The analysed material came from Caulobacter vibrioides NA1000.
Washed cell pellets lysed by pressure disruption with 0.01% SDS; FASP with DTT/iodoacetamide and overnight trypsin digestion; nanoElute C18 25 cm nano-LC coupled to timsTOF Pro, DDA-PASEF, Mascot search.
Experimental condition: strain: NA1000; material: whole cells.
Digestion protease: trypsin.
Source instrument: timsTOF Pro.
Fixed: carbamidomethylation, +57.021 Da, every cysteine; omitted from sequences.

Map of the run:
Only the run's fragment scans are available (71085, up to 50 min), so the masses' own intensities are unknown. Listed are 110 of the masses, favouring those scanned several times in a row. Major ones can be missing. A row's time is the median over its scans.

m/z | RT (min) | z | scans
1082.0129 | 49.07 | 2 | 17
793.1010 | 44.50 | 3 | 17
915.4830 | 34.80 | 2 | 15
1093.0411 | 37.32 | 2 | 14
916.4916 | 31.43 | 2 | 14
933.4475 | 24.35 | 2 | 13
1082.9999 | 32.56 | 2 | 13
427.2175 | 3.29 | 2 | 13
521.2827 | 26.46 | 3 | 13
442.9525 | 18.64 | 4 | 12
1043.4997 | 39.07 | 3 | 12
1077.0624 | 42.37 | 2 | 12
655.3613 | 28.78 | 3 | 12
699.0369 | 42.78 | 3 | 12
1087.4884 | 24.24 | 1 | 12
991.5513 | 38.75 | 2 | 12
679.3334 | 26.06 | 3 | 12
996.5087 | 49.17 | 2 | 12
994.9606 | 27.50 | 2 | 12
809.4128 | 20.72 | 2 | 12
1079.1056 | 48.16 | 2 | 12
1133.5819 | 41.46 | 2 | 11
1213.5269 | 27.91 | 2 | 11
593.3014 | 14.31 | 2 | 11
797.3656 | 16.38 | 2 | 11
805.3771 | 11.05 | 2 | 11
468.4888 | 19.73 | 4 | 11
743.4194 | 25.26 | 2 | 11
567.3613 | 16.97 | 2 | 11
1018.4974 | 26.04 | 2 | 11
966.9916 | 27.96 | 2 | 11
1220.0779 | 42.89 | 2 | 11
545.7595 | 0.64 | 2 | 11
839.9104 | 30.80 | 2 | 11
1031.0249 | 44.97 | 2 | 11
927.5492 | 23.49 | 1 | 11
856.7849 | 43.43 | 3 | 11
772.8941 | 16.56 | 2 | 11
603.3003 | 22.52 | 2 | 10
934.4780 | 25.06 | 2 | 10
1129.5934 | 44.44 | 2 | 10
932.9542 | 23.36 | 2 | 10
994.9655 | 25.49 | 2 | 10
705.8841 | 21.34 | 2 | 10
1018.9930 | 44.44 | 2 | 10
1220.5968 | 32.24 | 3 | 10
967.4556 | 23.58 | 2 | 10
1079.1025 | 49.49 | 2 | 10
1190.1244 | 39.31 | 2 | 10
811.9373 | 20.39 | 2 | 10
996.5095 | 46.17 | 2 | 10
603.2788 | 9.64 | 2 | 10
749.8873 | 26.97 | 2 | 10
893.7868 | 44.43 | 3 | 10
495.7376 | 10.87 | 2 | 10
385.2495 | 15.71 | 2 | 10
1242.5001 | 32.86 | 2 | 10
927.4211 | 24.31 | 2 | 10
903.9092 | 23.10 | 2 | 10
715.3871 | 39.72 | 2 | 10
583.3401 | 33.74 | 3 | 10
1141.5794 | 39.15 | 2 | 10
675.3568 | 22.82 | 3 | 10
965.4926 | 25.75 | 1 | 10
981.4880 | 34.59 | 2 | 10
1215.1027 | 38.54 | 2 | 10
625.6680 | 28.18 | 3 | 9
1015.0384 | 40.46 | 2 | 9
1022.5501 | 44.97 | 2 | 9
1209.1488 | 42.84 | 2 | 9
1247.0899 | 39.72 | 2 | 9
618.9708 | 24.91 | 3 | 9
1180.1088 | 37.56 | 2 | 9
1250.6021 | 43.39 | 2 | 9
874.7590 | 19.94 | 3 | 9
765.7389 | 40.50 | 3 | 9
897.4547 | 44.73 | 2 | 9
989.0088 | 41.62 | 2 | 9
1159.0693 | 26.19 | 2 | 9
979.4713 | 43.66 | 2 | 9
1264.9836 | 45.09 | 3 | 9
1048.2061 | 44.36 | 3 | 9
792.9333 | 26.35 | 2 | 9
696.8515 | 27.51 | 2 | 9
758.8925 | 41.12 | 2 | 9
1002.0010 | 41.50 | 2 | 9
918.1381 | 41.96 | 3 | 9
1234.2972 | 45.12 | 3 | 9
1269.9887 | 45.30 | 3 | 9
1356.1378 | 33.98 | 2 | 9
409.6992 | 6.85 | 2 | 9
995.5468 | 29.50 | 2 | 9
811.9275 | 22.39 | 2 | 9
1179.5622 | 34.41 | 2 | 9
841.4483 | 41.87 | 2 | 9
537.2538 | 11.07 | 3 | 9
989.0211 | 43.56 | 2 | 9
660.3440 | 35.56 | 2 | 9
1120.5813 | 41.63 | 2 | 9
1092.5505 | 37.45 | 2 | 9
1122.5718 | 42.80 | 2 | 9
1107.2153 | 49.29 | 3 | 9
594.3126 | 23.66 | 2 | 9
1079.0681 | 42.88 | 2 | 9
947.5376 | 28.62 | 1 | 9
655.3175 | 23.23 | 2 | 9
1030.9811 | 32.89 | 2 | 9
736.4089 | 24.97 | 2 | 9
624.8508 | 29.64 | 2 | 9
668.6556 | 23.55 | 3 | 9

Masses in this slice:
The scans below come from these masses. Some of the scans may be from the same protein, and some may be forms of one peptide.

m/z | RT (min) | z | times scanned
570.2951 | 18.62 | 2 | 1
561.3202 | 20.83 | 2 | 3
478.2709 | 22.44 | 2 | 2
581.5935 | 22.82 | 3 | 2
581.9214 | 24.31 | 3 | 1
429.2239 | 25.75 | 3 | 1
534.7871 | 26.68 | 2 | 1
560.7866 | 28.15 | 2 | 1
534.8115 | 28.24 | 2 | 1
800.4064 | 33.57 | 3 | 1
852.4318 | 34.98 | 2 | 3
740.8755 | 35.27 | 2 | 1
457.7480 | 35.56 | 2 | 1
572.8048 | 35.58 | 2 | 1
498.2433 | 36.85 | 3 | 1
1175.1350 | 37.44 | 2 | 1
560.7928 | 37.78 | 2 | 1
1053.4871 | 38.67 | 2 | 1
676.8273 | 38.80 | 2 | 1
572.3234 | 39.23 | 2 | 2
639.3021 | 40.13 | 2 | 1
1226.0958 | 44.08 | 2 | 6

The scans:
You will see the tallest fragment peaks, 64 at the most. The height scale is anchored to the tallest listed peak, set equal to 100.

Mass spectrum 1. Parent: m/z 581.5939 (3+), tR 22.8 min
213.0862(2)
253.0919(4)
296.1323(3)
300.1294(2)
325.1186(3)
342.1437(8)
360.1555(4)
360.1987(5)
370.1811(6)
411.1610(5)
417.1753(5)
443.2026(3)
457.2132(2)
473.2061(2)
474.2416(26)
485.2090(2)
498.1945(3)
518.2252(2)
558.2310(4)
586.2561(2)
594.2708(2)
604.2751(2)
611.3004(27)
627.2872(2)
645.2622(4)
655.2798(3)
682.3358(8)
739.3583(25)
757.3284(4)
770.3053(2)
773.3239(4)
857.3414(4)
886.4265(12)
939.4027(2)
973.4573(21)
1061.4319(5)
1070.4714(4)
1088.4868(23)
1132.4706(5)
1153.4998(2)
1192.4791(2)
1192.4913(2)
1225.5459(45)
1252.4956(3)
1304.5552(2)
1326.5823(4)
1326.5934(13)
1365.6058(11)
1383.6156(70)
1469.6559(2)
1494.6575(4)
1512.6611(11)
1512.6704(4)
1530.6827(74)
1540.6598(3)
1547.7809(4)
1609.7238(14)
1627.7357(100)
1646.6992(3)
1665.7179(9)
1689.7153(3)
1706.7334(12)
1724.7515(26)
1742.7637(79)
Assigned peaks: 360.1987 (y3), 474.2416 (y4), 611.3004 (y5), 682.3358 (y6), 739.3583 (y7), 370.1811 (y7(2+)), 886.4265 (y8), 973.4573 (y9), 1088.4868 (y10), 1225.5459 (y11), 1326.5934 (y12), 1383.6156 (y13), 1530.6827 (y14), 1627.7357 (y15), 213.0862 (b2), 360.1555 (b3), 417.1753 (b4), 518.2252 (b5), 655.2798 (b6), 770.3053 (b7), 857.3414 (b8), 1061.4319 (b10), 1132.4706 (b11), 457.2132 (y4-NH3), 594.2708 (y5-NH3), 1070.4714 (y10-H2O), 604.2751 (y11-H2O(2+)), 1365.6058 (y13-H2O), 1512.6704 (y14-H2O), 757.3284 (y14-NH3(2+)), 1609.7238 (y15-H2O), 342.1437 (b3-H2O), 627.2872 (a6), 1742.7637 (parent), 253.0919 (int(HD)), 300.1294 (int(NNA)), 411.1610 (int(GTHD)), 443.2026 (int(FGTH))
Proposed peptide: DPFGTHDSFGAHNNAR
Match confidence: 0.99
Alternative assignments: none found

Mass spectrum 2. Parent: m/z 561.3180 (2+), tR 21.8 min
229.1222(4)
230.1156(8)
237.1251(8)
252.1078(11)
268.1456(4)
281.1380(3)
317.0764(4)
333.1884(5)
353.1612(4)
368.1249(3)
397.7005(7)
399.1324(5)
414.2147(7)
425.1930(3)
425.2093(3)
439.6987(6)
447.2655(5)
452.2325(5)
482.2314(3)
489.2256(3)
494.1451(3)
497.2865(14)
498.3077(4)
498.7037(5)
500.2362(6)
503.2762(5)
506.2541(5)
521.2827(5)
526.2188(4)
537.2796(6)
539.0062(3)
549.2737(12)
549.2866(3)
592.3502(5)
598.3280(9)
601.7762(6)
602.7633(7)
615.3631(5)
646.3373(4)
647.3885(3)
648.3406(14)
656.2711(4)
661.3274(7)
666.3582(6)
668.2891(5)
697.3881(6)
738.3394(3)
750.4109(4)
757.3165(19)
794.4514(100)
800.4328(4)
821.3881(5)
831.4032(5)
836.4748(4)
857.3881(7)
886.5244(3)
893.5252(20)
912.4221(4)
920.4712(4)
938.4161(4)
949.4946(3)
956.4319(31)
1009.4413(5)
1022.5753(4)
Assigned peaks: 497.2865 (y5), 598.3280 (y6), 697.3881 (y7), 794.4514 (y8), 893.5252 (y9), 447.2655 (y9(2+)), 1022.5753 (y10), 229.1222 (b2), 503.2762 (y10-NH3(2+)), 252.1078 (int(GGH)), 353.1612 (int(TGGH))
Proposed peptide: VEVPVTGGHVK
Match confidence: 0.99
Alternative assignments: none found

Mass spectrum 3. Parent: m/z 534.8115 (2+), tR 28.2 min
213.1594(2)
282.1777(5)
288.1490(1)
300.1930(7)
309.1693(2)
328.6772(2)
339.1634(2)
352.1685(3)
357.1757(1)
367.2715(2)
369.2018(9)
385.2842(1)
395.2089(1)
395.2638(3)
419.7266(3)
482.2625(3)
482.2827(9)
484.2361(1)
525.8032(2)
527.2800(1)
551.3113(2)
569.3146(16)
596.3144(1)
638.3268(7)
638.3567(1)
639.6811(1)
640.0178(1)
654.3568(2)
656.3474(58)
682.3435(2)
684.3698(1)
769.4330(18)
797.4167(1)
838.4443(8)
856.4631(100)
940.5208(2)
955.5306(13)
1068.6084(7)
Assigned peaks: 369.2018 (y3), 482.2827 (y4), 569.3146 (y5), 656.3474 (y6), 328.6772 (y6(2+)), 769.4330 (y7), 856.4631 (y8), 955.5306 (y9), 213.1594 (b2), 300.1930 (b3), 352.1685 (y3-NH3), 419.7266 (y8-H2O(2+)), 282.1777 (b3-H2O), 395.2638 (b4-H2O), 525.8032 (parent-H2O(2+)), 1068.6084 (parent)
Proposed peptide: LVSLSSIGHR
Match confidence: 0.99
Alternative assignments: none found

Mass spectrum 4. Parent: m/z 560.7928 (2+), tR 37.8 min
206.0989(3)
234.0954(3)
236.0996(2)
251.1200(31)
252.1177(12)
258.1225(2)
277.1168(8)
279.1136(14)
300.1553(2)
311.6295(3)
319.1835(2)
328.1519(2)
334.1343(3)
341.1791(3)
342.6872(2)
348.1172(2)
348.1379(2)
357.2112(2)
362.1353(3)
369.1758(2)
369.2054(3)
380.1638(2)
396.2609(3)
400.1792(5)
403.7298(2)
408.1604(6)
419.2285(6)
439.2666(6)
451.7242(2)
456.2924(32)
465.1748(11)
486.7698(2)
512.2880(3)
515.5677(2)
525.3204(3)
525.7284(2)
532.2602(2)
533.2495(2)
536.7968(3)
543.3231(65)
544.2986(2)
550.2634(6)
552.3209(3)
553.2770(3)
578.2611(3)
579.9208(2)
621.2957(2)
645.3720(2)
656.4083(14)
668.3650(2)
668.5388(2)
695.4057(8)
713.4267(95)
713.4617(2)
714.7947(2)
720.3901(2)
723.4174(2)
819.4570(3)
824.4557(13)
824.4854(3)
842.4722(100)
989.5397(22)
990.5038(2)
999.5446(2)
Assigned peaks: 456.2924 (y4), 543.3231 (y5), 656.4083 (y6), 713.4267 (y7), 842.4722 (y8), 989.5397 (y9), 279.1136 (b2), 408.1604 (b3), 465.1748 (b4), 578.2611 (b5), 439.2666 (y4-NH3), 525.3204 (y5-H2O), 824.4557 (y8-H2O), 251.1200 (a2), 380.1638 (a3), 277.1168 (int(FE)), 300.1553 (int(EGL))
Proposed peptide: MFEGLSPLAR
Match confidence: 0.99
Alternative assignments: none found

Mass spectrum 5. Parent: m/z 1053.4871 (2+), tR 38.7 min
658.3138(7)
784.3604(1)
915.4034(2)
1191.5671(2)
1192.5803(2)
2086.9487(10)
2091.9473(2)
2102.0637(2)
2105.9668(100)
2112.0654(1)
Assigned peaks: 658.3138 (y6), 1191.5671 (y11), 784.3604 (b7), 915.4034 (b8), 2105.9668 (parent), 1192.5803 (y11 13C)
Proposed peptide: ENPWTGVMPHALDPEAADR
Match confidence: 0.60
Alternative assignments: none found

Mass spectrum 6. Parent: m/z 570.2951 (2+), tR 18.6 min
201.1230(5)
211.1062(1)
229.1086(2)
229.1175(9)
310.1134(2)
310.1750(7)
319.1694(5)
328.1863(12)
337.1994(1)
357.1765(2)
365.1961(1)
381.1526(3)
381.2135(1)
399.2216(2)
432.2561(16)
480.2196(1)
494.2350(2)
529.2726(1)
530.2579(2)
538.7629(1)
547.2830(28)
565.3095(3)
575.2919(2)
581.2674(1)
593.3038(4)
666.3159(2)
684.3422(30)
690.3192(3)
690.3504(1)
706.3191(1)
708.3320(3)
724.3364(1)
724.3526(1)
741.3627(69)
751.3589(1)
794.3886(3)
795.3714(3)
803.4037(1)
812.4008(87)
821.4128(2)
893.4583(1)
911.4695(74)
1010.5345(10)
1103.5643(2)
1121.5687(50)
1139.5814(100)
Assigned peaks: 319.1694 (y3), 432.2561 (y4), 547.2830 (y5), 684.3422 (y6), 741.3627 (y7), 812.4008 (y8), 911.4695 (y9), 1010.5345 (y10), 229.1175 (b2), 328.1863 (b3), 399.2216 (b4), 593.3038 (b6), 708.3320 (b7), 821.4128 (b8), 529.2726 (y5-H2O), 530.2579 (y5-NH3), 724.3364 (y7-NH3), 794.3886 (y8-H2O), 795.3714 (y8-NH3), 893.4583 (y9-H2O), 211.1062 (b2-H2O), 310.1750 (b3-H2O), 381.2135 (b4-H2O), 575.2919 (b6-H2O), 690.3192 (b7-H2O), 803.4037 (b8-H2O), 201.1230 (a2), 565.3095 (a6), 1139.5814 (parent), 310.1134 (int(GHD)), 381.1526 (int(AGHD))
Proposed peptide: EVVAGHDLSGR
Match confidence: 0.99
Alternative assignments: none found

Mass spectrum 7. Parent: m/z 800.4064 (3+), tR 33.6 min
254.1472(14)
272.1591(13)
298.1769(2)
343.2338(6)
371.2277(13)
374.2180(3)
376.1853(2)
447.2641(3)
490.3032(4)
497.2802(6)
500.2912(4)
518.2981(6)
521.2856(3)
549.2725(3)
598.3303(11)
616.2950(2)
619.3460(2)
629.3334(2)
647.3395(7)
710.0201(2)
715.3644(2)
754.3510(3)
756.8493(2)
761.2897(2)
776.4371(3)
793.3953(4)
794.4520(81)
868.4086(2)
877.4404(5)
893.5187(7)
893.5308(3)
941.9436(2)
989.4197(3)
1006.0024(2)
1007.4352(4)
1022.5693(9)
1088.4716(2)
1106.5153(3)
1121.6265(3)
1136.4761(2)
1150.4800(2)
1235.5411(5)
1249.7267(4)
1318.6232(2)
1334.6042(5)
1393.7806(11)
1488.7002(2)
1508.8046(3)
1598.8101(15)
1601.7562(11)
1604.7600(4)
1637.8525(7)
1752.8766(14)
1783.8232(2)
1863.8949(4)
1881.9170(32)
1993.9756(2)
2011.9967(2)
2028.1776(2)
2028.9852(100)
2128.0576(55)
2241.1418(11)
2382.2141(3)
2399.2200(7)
Relative to scan 2, this peptide measures about 1277.58 Da heavier. The peaks in common include scan 2's y5, y6, y8, y9, y9(2+) and y10.
Assigned peaks: 497.2802 (y5), 598.3303 (y6), 794.4520 (y8), 893.5187 (y9), 447.2641 (y9(2+)), 1022.5693 (y10), 1121.6265 (y11), 1249.7267 (y12), 1393.7806 (y14), 1508.8046 (y15), 1637.8525 (y16), 1752.8766 (y17), 1881.9170 (y18), 2028.9852 (y19), 2128.0576 (y20), 710.0201 (y20(3+)), 2241.1418 (y21), 272.1591 (b3), 371.2277 (b4), 518.2981 (b5), 647.3395 (b6), 1150.4800 (b11), 776.4371 (y8-H2O), 1863.8949 (y18-H2O), 254.1472 (b3-H2O), 500.2912 (b5-H2O), 629.3334 (b6-H2O), 343.2338 (a4), 490.3032 (a5), 619.3460 (a6), 2399.2200 (parent), 298.1769 (int(PVT)), 376.1853 (int(VFE))
Proposed peptide: GTIVFEDEDGSKVEVPVTGGHVK
Match confidence: 0.99
Alternative assignments: none found

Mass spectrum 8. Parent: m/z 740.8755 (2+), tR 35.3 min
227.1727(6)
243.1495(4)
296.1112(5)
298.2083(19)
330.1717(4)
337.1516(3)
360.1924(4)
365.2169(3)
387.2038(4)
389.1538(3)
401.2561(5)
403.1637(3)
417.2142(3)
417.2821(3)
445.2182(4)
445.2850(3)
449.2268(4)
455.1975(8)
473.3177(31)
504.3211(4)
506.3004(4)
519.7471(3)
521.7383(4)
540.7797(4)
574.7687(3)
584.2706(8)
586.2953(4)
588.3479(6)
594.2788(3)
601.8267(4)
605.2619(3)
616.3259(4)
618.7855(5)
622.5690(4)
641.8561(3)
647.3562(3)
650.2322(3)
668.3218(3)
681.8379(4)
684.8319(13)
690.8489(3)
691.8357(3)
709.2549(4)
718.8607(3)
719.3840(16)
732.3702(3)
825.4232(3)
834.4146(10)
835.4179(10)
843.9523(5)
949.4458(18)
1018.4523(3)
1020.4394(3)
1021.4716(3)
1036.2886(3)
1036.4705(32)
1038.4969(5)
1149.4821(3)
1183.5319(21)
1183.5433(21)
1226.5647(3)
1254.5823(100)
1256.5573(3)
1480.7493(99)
Assigned peaks: 473.3177 (y4), 588.3479 (y5), 719.3840 (y6), 360.1924 (y6(2+)), 834.4146 (y7), 949.4458 (y8), 1036.4705 (y9), 1183.5433 (y10), 1254.5823 (y11), 227.1727 (b2), 298.2083 (b3), 445.2850 (b4), 1018.4523 (y9-H2O), 618.7855 (y11-H2O(2+)), 732.3702 (parent-NH3(2+)), 1480.7493 (parent), 835.4179 (y7 13C)
Proposed peptide: LIAFSDDMDGLRK
Match confidence: 0.99
Alternative assignments: none found

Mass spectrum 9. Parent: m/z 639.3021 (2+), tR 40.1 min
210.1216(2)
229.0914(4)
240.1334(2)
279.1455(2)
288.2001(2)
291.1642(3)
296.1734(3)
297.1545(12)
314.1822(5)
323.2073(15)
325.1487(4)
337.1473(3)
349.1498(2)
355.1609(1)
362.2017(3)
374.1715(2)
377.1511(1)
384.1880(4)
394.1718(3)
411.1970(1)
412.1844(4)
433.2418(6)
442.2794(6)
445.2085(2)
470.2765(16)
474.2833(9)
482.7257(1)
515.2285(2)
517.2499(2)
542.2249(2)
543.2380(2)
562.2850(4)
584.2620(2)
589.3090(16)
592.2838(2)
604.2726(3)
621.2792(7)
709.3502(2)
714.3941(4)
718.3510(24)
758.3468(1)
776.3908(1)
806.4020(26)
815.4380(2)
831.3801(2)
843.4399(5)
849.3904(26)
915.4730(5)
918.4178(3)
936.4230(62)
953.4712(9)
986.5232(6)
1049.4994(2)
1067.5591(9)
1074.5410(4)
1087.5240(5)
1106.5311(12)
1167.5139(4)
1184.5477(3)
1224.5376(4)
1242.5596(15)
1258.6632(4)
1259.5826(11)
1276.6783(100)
Assigned peaks: 288.2001 (y2), 474.2833 (y3), 589.3090 (y4), 718.3510 (y5), 849.3904 (y6), 936.4230 (y7), 1049.4994 (y8), 1106.5311 (y9), 229.0914 (b3), 831.3801 (y6-H2O), 918.4178 (y7-H2O), 325.1487 (b4-NH3), 411.1970 (b5-H2O), 412.1844 (b5-NH3)
Proposed peptide: GNGLSMEDWLR
Match confidence: 0.99
Alternative assignments: none found

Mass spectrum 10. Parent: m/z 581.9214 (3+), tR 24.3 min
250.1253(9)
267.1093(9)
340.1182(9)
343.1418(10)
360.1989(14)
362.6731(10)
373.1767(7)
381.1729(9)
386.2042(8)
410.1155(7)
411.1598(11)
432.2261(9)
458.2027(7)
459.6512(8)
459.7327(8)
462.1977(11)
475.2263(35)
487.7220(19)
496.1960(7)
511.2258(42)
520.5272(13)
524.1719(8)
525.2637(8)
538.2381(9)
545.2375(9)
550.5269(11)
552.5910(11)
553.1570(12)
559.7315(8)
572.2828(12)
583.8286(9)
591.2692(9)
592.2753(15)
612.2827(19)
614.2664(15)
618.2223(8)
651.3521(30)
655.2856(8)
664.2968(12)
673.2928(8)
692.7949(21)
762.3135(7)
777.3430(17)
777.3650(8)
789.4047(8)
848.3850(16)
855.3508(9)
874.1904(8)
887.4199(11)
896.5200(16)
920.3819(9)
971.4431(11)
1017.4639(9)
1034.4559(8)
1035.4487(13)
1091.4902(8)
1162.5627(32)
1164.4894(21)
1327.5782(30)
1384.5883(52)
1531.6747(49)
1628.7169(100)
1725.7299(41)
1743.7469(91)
Relative to scan 1, the neutral mass is about 0.98 Da heavier. The peaks in common include scan 1's b6 and y3. Shifted by that mass: scan 1's y4 to 475.2263, y5 to 612.2827, y8 to 887.4199, y12 to 1327.5782, y13 to 1384.5883.
Assigned peaks: 360.1989 (y3), 475.2263 (y4), 612.2827 (y5), 887.4199 (y8), 487.7220 (y9(2+)), 545.2375 (y10(2+)), 1327.5782 (y12), 664.2968 (y12(2+)), 1384.5883 (y13), 1531.6747 (y14), 511.2258 (y14(3+)), 1628.7169 (y15), 655.2856 (b6), 692.7949 (b13(2+)), 458.2027 (y4-NH3), 1743.7469 (parent), 411.1598 (int(GTHD))
Proposed peptide: DPFGTHDSFGAHN(+0.98)NAR
Match confidence: 0.98
Alternative assignments: none found

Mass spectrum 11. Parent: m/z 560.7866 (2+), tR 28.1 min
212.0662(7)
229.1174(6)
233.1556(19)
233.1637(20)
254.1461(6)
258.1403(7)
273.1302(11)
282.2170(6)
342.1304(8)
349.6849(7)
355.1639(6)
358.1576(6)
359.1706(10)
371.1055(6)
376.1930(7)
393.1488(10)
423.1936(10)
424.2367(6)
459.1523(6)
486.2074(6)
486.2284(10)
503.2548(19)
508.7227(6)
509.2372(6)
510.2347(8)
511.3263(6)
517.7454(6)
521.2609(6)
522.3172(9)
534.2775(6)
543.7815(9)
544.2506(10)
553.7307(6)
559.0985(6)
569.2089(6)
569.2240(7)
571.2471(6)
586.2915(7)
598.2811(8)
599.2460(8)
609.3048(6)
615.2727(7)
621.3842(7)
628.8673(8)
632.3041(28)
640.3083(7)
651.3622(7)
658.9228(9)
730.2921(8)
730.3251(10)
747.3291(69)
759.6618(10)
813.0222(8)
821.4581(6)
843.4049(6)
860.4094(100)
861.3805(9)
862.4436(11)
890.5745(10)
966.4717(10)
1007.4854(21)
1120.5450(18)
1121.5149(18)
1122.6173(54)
Assigned peaks: 503.2548 (y4), 632.3041 (y5), 747.3291 (y6), 860.4094 (y7), 1007.4854 (y8), 258.1403 (y2-NH3), 486.2284 (y4-NH3), 615.2727 (y5-NH3), 730.2921 (y6-NH3), 233.1637 (a2)
Proposed peptide: LFLDENNQK
Match confidence: 0.99
Alternative assignments: none found

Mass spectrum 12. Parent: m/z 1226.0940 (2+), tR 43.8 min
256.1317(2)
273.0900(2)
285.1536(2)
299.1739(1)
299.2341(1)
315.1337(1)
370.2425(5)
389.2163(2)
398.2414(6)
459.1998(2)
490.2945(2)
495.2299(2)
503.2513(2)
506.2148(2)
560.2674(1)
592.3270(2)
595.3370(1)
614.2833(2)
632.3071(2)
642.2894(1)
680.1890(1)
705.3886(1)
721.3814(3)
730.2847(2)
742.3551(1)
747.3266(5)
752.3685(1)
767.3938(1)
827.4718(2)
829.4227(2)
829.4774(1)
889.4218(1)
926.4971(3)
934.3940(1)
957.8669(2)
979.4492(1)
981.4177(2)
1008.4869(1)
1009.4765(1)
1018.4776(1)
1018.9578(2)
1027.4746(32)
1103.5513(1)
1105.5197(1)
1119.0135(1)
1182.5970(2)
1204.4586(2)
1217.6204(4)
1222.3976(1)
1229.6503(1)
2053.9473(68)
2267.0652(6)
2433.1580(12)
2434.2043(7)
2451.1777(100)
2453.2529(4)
Against scan 11, this peptide measures about 1330.61 Da heavier. Shared peaks include scan 11's y4, y5 and y6.
Assigned peaks: 389.2163 (y3), 503.2513 (y4), 632.3071 (y5), 747.3266 (y6), 2053.9473 (y17), 1027.4746 (y17(2+)), 1105.5197 (y19(2+)), 2267.0652 (y20), 299.1739 (b4), 398.2414 (b5), 721.3814 (b8), 614.2833 (y5-H2O), 1103.5513 (y9-NH3), 1018.4776 (y17-H2O(2+)), 1018.9578 (y17-NH3(2+)), 370.2425 (a5), 2451.1777 (parent), 642.2894 (int(PPEGFN))
Proposed peptide: ALGGVPPEGFNYELFLDENNQK
Match confidence: 0.90
Alternative assignments: none found

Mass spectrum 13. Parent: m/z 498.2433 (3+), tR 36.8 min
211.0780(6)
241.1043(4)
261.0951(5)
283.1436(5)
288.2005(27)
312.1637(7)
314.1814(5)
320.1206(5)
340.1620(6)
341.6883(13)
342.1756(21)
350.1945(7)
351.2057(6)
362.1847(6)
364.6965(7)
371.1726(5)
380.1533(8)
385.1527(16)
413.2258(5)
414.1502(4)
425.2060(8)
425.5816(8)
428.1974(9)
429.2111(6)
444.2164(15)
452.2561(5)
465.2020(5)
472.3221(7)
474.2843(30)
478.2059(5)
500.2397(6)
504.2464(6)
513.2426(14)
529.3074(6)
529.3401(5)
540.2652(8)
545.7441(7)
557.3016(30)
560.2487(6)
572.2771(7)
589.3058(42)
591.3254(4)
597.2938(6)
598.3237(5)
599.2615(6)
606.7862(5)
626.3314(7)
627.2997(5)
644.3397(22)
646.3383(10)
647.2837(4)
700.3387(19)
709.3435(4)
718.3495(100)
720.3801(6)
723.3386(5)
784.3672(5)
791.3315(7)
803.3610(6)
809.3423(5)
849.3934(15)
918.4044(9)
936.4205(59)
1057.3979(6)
Compared with scan 9, this peptide measures about 215.12 Da heavier. Shared peaks include scan 9's y2, y3, y4, y5, y6 and y7. Moved by the same mass: scan 9's b3 to 444.2164 (b5 here).
Assigned peaks: 288.2005 (y2), 474.2843 (y3), 589.3058 (y4), 718.3495 (y5), 849.3934 (y6), 425.2060 (y6(2+)), 936.4205 (y7), 444.2164 (b5), 557.3016 (b6), 644.3397 (b7), 572.2771 (y4-NH3), 700.3387 (y5-H2O), 918.4044 (y7-H2O), 626.3314 (b7-H2O), 627.2997 (b7-NH3), 529.3074 (a6), 342.1756 (int(GNGL))
Proposed peptide: SKGNGLSMEDWLR
Match confidence: 0.99
Alternative assignments: none found

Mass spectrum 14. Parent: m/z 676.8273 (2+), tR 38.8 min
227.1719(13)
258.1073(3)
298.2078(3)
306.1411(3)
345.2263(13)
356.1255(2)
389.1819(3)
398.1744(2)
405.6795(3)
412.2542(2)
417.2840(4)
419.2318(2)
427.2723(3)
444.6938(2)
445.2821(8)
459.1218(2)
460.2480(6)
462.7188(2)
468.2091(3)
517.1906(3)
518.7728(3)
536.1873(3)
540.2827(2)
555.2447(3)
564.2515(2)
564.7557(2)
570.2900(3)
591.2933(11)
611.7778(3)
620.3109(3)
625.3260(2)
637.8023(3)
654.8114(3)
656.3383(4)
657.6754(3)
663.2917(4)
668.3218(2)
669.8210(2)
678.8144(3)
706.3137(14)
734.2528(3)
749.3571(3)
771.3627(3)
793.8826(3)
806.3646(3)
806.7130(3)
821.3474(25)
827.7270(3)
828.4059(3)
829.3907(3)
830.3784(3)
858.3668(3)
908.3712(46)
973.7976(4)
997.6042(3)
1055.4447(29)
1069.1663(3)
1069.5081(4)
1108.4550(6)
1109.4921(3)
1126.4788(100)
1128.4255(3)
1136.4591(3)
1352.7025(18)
Compared with scan 8, this peptide measures about 128.10 Da lighter. Shared peaks include scan 8's b2, b3 and b4. Shifted by that mass: that scan's y4 to 345.2263 (y3 here), y5 to 460.2480 (y4 here), y6 to 591.2933 (y5 here), y7 to 706.3137 (y6 here), y8 to 821.3474 (y7 here).
Assigned peaks: 345.2263 (y3), 460.2480 (y4), 591.2933 (y5), 706.3137 (y6), 821.3474 (y7), 908.3712 (y8), 1055.4447 (y9), 1126.4788 (y10), 227.1719 (b2), 298.2078 (b3), 445.2821 (b4), 1108.4550 (y10-H2O), 611.7778 (y11-NH3(2+)), 427.2723 (b4-H2O), 417.2840 (a4), 668.3218 (parent-NH3(2+)), 306.1411 (int(AFS))
Proposed peptide: LIAFSDDMDGLR
Match confidence: 0.99
Alternative assignments: none found

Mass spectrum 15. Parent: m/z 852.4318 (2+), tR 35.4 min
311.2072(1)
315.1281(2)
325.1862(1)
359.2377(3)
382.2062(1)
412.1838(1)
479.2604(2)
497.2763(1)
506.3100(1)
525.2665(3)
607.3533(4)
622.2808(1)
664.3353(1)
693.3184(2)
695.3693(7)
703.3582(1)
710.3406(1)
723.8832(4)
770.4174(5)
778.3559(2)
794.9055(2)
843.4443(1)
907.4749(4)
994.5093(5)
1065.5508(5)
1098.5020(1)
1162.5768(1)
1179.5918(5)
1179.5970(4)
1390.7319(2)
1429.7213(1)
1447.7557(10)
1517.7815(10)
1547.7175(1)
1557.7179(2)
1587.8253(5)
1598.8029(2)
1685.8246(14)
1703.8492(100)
Assigned peaks: 359.2377 (y3), 506.3100 (y4), 607.3533 (y5), 770.4174 (y6), 907.4749 (y7), 994.5093 (y8), 1065.5508 (y9), 1179.5918 (y10), 695.3693 (y12(2+)), 723.8832 (y13(2+)), 1517.7815 (y14), 794.9055 (y15(2+)), 315.1281 (b4), 412.1838 (b5), 525.2665 (b6), 710.3406 (b8), 1162.5768 (y10-NH3), 1429.7213 (y13-NH3), 622.2808 (b7-NH3), 693.3184 (b8-NH3), 1703.8492 (parent), 325.1862 (int(PIN)), 382.2062 (int(GPIN))
Proposed peptide: DAAGPINASHYTFAIR
Match confidence: 0.99
Alternative assignments: none found

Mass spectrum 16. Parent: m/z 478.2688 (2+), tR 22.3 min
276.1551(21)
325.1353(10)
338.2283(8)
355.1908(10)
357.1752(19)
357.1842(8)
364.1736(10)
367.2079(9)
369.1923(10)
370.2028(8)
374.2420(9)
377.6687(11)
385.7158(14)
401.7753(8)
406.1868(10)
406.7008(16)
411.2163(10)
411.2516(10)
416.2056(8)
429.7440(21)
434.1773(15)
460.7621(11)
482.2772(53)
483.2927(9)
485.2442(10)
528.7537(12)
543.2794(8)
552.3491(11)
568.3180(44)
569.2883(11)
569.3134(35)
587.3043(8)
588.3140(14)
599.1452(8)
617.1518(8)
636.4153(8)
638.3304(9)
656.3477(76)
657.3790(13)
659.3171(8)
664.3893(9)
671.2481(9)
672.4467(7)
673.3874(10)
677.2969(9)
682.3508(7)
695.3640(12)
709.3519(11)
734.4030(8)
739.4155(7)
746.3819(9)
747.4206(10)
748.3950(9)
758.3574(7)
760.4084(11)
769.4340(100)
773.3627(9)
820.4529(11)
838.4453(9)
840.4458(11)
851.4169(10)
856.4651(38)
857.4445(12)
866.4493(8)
Against scan 3, the neutral mass is about 113.09 Da lighter. Recurring here: scan 3's y3, y4, y5, y6, y7 and y8.
Assigned peaks: 369.1923 (y3), 482.2772 (y4), 569.3134 (y5), 656.3477 (y6), 769.4340 (y7), 856.4651 (y8), 276.1551 (y5-H2O(2+)), 638.3304 (y6-H2O), 838.4453 (y8-H2O)
Proposed peptide: VSLSSIGHR
Match confidence: 0.99
Alternative assignments: none found

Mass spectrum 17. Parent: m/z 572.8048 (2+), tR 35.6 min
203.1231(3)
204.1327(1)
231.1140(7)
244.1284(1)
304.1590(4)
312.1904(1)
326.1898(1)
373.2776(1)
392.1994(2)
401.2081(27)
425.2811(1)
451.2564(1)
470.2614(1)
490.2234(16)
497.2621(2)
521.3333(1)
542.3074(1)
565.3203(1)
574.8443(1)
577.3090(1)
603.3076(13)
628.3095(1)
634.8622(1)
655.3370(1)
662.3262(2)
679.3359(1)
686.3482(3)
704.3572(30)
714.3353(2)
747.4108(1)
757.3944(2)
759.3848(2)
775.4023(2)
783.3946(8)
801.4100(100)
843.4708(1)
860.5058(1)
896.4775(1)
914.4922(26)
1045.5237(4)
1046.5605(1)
Assigned peaks: 304.1590 (y2), 490.2234 (y4), 603.3076 (y5), 704.3572 (y6), 801.4100 (y7), 401.2081 (y7(2+)), 914.4922 (y8), 1045.5237 (y9), 231.1140 (b2), 542.3074 (b5), 686.3482 (y6-H2O), 783.3946 (y7-H2O), 392.1994 (y7-H2O(2+)), 896.4775 (y8-H2O), 326.1898 (b3-H2O), 203.1231 (a2), 312.1904 (int(LPT))
Proposed peptide: VMLPTLGEER
Match confidence: 0.99
Alternative assignments: none found

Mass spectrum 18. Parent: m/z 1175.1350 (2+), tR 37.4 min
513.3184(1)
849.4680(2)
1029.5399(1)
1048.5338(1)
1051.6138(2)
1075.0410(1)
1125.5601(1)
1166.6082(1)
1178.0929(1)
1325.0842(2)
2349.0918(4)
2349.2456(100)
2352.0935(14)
Assigned peaks: 513.3184 (y4), 1051.6138 (y10), 1166.6082 (parent-NH3(2+)), 2349.2456 (parent)
Proposed peptide: FKDQGVHANAVMPGGILTPLQR
Match confidence: 0.60
Alternative assignments: none found

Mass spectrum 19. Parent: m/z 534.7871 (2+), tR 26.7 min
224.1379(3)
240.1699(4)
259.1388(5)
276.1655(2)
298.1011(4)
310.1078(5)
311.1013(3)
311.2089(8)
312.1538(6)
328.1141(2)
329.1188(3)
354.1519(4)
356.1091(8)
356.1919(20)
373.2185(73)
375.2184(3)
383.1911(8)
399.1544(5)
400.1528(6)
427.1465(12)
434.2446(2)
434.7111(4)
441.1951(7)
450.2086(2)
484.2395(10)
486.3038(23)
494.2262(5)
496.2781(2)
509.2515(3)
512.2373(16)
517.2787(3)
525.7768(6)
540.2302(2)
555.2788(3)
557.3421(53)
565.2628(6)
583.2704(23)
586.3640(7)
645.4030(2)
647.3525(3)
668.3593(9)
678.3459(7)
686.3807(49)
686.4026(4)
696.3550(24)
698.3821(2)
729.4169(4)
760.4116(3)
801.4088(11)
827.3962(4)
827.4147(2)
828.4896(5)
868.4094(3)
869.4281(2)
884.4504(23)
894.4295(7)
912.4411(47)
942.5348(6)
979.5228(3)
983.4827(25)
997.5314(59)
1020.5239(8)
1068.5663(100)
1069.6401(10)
Assigned peaks: 276.1655 (y2), 373.2185 (y3), 486.3038 (y4), 557.3421 (y5), 686.3807 (y6), 801.4088 (y7), 884.4504 (y8), 997.5314 (y9), 383.1911 (b4), 512.2373 (b5), 583.2704 (b6), 696.3550 (b7), 259.1388 (y2-NH3), 356.1919 (y3-NH3), 979.5228 (y9-H2O), 494.2262 (b5-H2O), 565.2628 (b6-H2O), 678.3459 (b7-H2O), 240.1699 (a3), 484.2395 (a5), 555.2788 (a6), 668.3593 (a7), 525.7768 (parent-H2O(2+)), 1068.5663 (parent), 312.1538 (int(LT(-18.01)D)), 328.1141 (int(T(-18.01)DE)), 441.1951 (int(LT(-18.01)DE))
Proposed peptide: ALT(-18.01)DEAIPTR
Match confidence: 0.90
Alternative assignments: none found

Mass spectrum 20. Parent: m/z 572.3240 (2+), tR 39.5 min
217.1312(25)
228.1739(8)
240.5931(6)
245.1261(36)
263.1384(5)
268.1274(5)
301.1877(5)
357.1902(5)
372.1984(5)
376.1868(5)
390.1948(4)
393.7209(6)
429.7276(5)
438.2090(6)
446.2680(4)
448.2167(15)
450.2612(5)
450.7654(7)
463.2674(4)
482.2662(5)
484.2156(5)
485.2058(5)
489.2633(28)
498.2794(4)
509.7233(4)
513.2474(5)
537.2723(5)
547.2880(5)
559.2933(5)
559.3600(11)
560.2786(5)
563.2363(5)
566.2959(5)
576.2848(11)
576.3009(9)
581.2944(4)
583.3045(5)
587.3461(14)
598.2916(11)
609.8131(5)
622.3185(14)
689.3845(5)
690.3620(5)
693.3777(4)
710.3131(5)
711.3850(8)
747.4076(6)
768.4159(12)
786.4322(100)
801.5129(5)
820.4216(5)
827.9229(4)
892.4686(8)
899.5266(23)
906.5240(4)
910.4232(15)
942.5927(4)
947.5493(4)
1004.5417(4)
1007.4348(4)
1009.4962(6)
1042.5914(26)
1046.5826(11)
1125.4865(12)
Assigned peaks: 489.2633 (y5), 576.3009 (y6), 689.3845 (y7), 786.4322 (y8), 393.7209 (y8(2+)), 899.5266 (y9), 450.2612 (y9(2+)), 1046.5826 (y10), 245.1261 (b2), 768.4159 (y8-H2O), 217.1312 (a2), 583.3045 (int(PISPST))
Proposed peptide: PFLPISPSTGK
Match confidence: 0.99
Alternative assignments: none found

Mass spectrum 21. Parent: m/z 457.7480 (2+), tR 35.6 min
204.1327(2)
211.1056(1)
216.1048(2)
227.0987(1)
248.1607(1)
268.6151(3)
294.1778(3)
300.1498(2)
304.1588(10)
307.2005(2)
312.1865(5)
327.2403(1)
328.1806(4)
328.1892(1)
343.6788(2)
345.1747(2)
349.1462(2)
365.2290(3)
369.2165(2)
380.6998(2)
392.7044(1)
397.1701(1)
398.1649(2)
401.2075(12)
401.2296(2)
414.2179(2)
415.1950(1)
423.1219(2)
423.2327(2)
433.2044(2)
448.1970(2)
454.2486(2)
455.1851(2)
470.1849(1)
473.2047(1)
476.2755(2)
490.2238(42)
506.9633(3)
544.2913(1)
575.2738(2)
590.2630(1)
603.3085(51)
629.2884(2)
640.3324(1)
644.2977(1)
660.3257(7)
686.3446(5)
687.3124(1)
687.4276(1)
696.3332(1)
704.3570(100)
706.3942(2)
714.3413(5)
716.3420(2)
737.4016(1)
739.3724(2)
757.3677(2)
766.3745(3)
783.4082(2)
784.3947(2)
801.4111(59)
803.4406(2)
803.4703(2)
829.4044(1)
Relative to scan 17, this peptide measures about 230.11 Da lighter. Shared peaks include that scan's y2, y4, y5, y6, y7 and y7(2+). Shifted by that mass: that scan's b5 to 312.1865 (b3 here).
Assigned peaks: 304.1588 (y2), 433.2044 (y3), 490.2238 (y4), 603.3085 (y5), 704.3570 (y6), 801.4111 (y7), 401.2075 (y7(2+)), 312.1865 (b3), 415.1950 (y3-H2O), 473.2047 (y4-NH3), 686.3446 (y6-H2O), 343.6788 (y6-H2O(2+)), 783.4082 (y7-H2O), 784.3947 (y7-NH3), 294.1778 (b3-H2O)
Proposed peptide: LPTLGEER
Match confidence: 0.99
Alternative assignments: none found

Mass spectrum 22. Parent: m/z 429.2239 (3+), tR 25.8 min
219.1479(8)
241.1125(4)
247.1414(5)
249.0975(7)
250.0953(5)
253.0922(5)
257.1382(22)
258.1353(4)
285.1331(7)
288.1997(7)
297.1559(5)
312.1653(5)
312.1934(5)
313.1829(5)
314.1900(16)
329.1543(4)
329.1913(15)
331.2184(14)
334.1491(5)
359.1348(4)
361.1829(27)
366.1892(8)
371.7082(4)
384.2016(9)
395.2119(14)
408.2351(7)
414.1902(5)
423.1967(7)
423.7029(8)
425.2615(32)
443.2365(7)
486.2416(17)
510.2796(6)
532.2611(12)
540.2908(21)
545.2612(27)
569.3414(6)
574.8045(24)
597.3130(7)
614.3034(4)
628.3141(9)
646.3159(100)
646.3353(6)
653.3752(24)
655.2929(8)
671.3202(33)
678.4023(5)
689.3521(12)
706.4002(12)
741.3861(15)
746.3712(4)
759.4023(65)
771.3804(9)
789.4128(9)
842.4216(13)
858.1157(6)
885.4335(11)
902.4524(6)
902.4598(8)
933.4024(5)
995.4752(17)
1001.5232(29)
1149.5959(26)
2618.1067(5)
Assigned peaks: 331.2184 (y2), 689.3521 (y5), 902.4598 (y7), 1001.5232 (y8), 574.8045 (y9(2+)), 285.1331 (b2), 384.2016 (b3), 597.3130 (b5), 314.1900 (y2-NH3), 486.2416 (y4-NH3), 771.3804 (y6-NH3), 885.4335 (y7-NH3), 366.1892 (b3-H2O), 241.1125 (b4-NH3(2+)), 257.1382 (a2), 329.1543 (int(GDR)), 359.1348 (int(WGD)), 361.1829 (int(FVN))
Proposed peptide: HFVNVWGDRR
Match confidence: 0.99
Alternative assignments: none found

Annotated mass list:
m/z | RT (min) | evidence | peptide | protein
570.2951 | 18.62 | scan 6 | EVVAGHDLSGR | Probable oxidoreductase (A0A0H3C6R5)
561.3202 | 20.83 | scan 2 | VEVPVTGGHVK | lysS
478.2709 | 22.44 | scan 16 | VSLSSIGHR | Probable oxidoreductase (A0A0H3C6R5)
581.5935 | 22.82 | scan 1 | DPFGTHDSFGAHNNAR | lysS
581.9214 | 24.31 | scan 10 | DPFGTHDSFGAHN(+0.98)NAR | lysS
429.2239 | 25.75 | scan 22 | HFVNVWGDRR | Probable oxidoreductase (A0A0H3C6R5)
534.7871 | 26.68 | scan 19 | ALT(-18.01)DEAIPTR | lysS
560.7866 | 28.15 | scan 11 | LFLDENNQK | lysS
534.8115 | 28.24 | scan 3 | LVSLSSIGHR | Probable oxidoreductase (A0A0H3C6R5)
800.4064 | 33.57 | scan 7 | GTIVFEDEDGSKVEVPVTGGHVK | lysS
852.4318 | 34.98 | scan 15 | DAAGPINASHYTFAIR | Conserved hypothetical membrane protein (A0A0H3C5A2)
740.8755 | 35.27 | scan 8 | LIAFSDDMDGLRK | lysS
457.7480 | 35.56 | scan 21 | LPTLGEER | lysS
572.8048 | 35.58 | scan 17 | VMLPTLGEER | lysS
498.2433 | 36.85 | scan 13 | SKGNGLSMEDWLR | lysS
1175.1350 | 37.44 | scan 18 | FKDQGVHANAVMPGGILTPLQR (uncertain) | Probable oxidoreductase (A0A0H3C6R5), if the peptide is right
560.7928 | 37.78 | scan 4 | MFEGLSPLAR | lysS
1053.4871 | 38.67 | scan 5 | ENPWTGVMPHALDPEAADR (uncertain) | Probable oxidoreductase (A0A0H3C6R5), if the peptide is right
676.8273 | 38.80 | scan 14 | LIAFSDDMDGLR | lysS
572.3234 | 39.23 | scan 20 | PFLPISPSTGK | lysS
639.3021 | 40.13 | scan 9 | GNGLSMEDWLR | lysS
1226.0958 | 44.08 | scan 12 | ALGGVPPEGFNYELFLDENNQK | lysS

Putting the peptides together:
- Scans 1, 2, 4, 7, 8, 9, 10, 11, 12, 13, 14, 17, 19, 20 and 21: 14 peptides of Lysine--tRNA ligase (lysS, B8GXH3). These scans cover residues 1-10, 96-118, 142-157, 200-209, 215-225, 239-261, 299-320 and 324-336 of its 552 residues.
- Scans 3, 6, 16 and 22: 4 peptides of Probable oxidoreductase (CCNA_00403, A0A0H3C6R5). These scans cover residues 17-27, 94-103 and 160-169 of its 323 residues. Scans 5 and 18 may belong here too.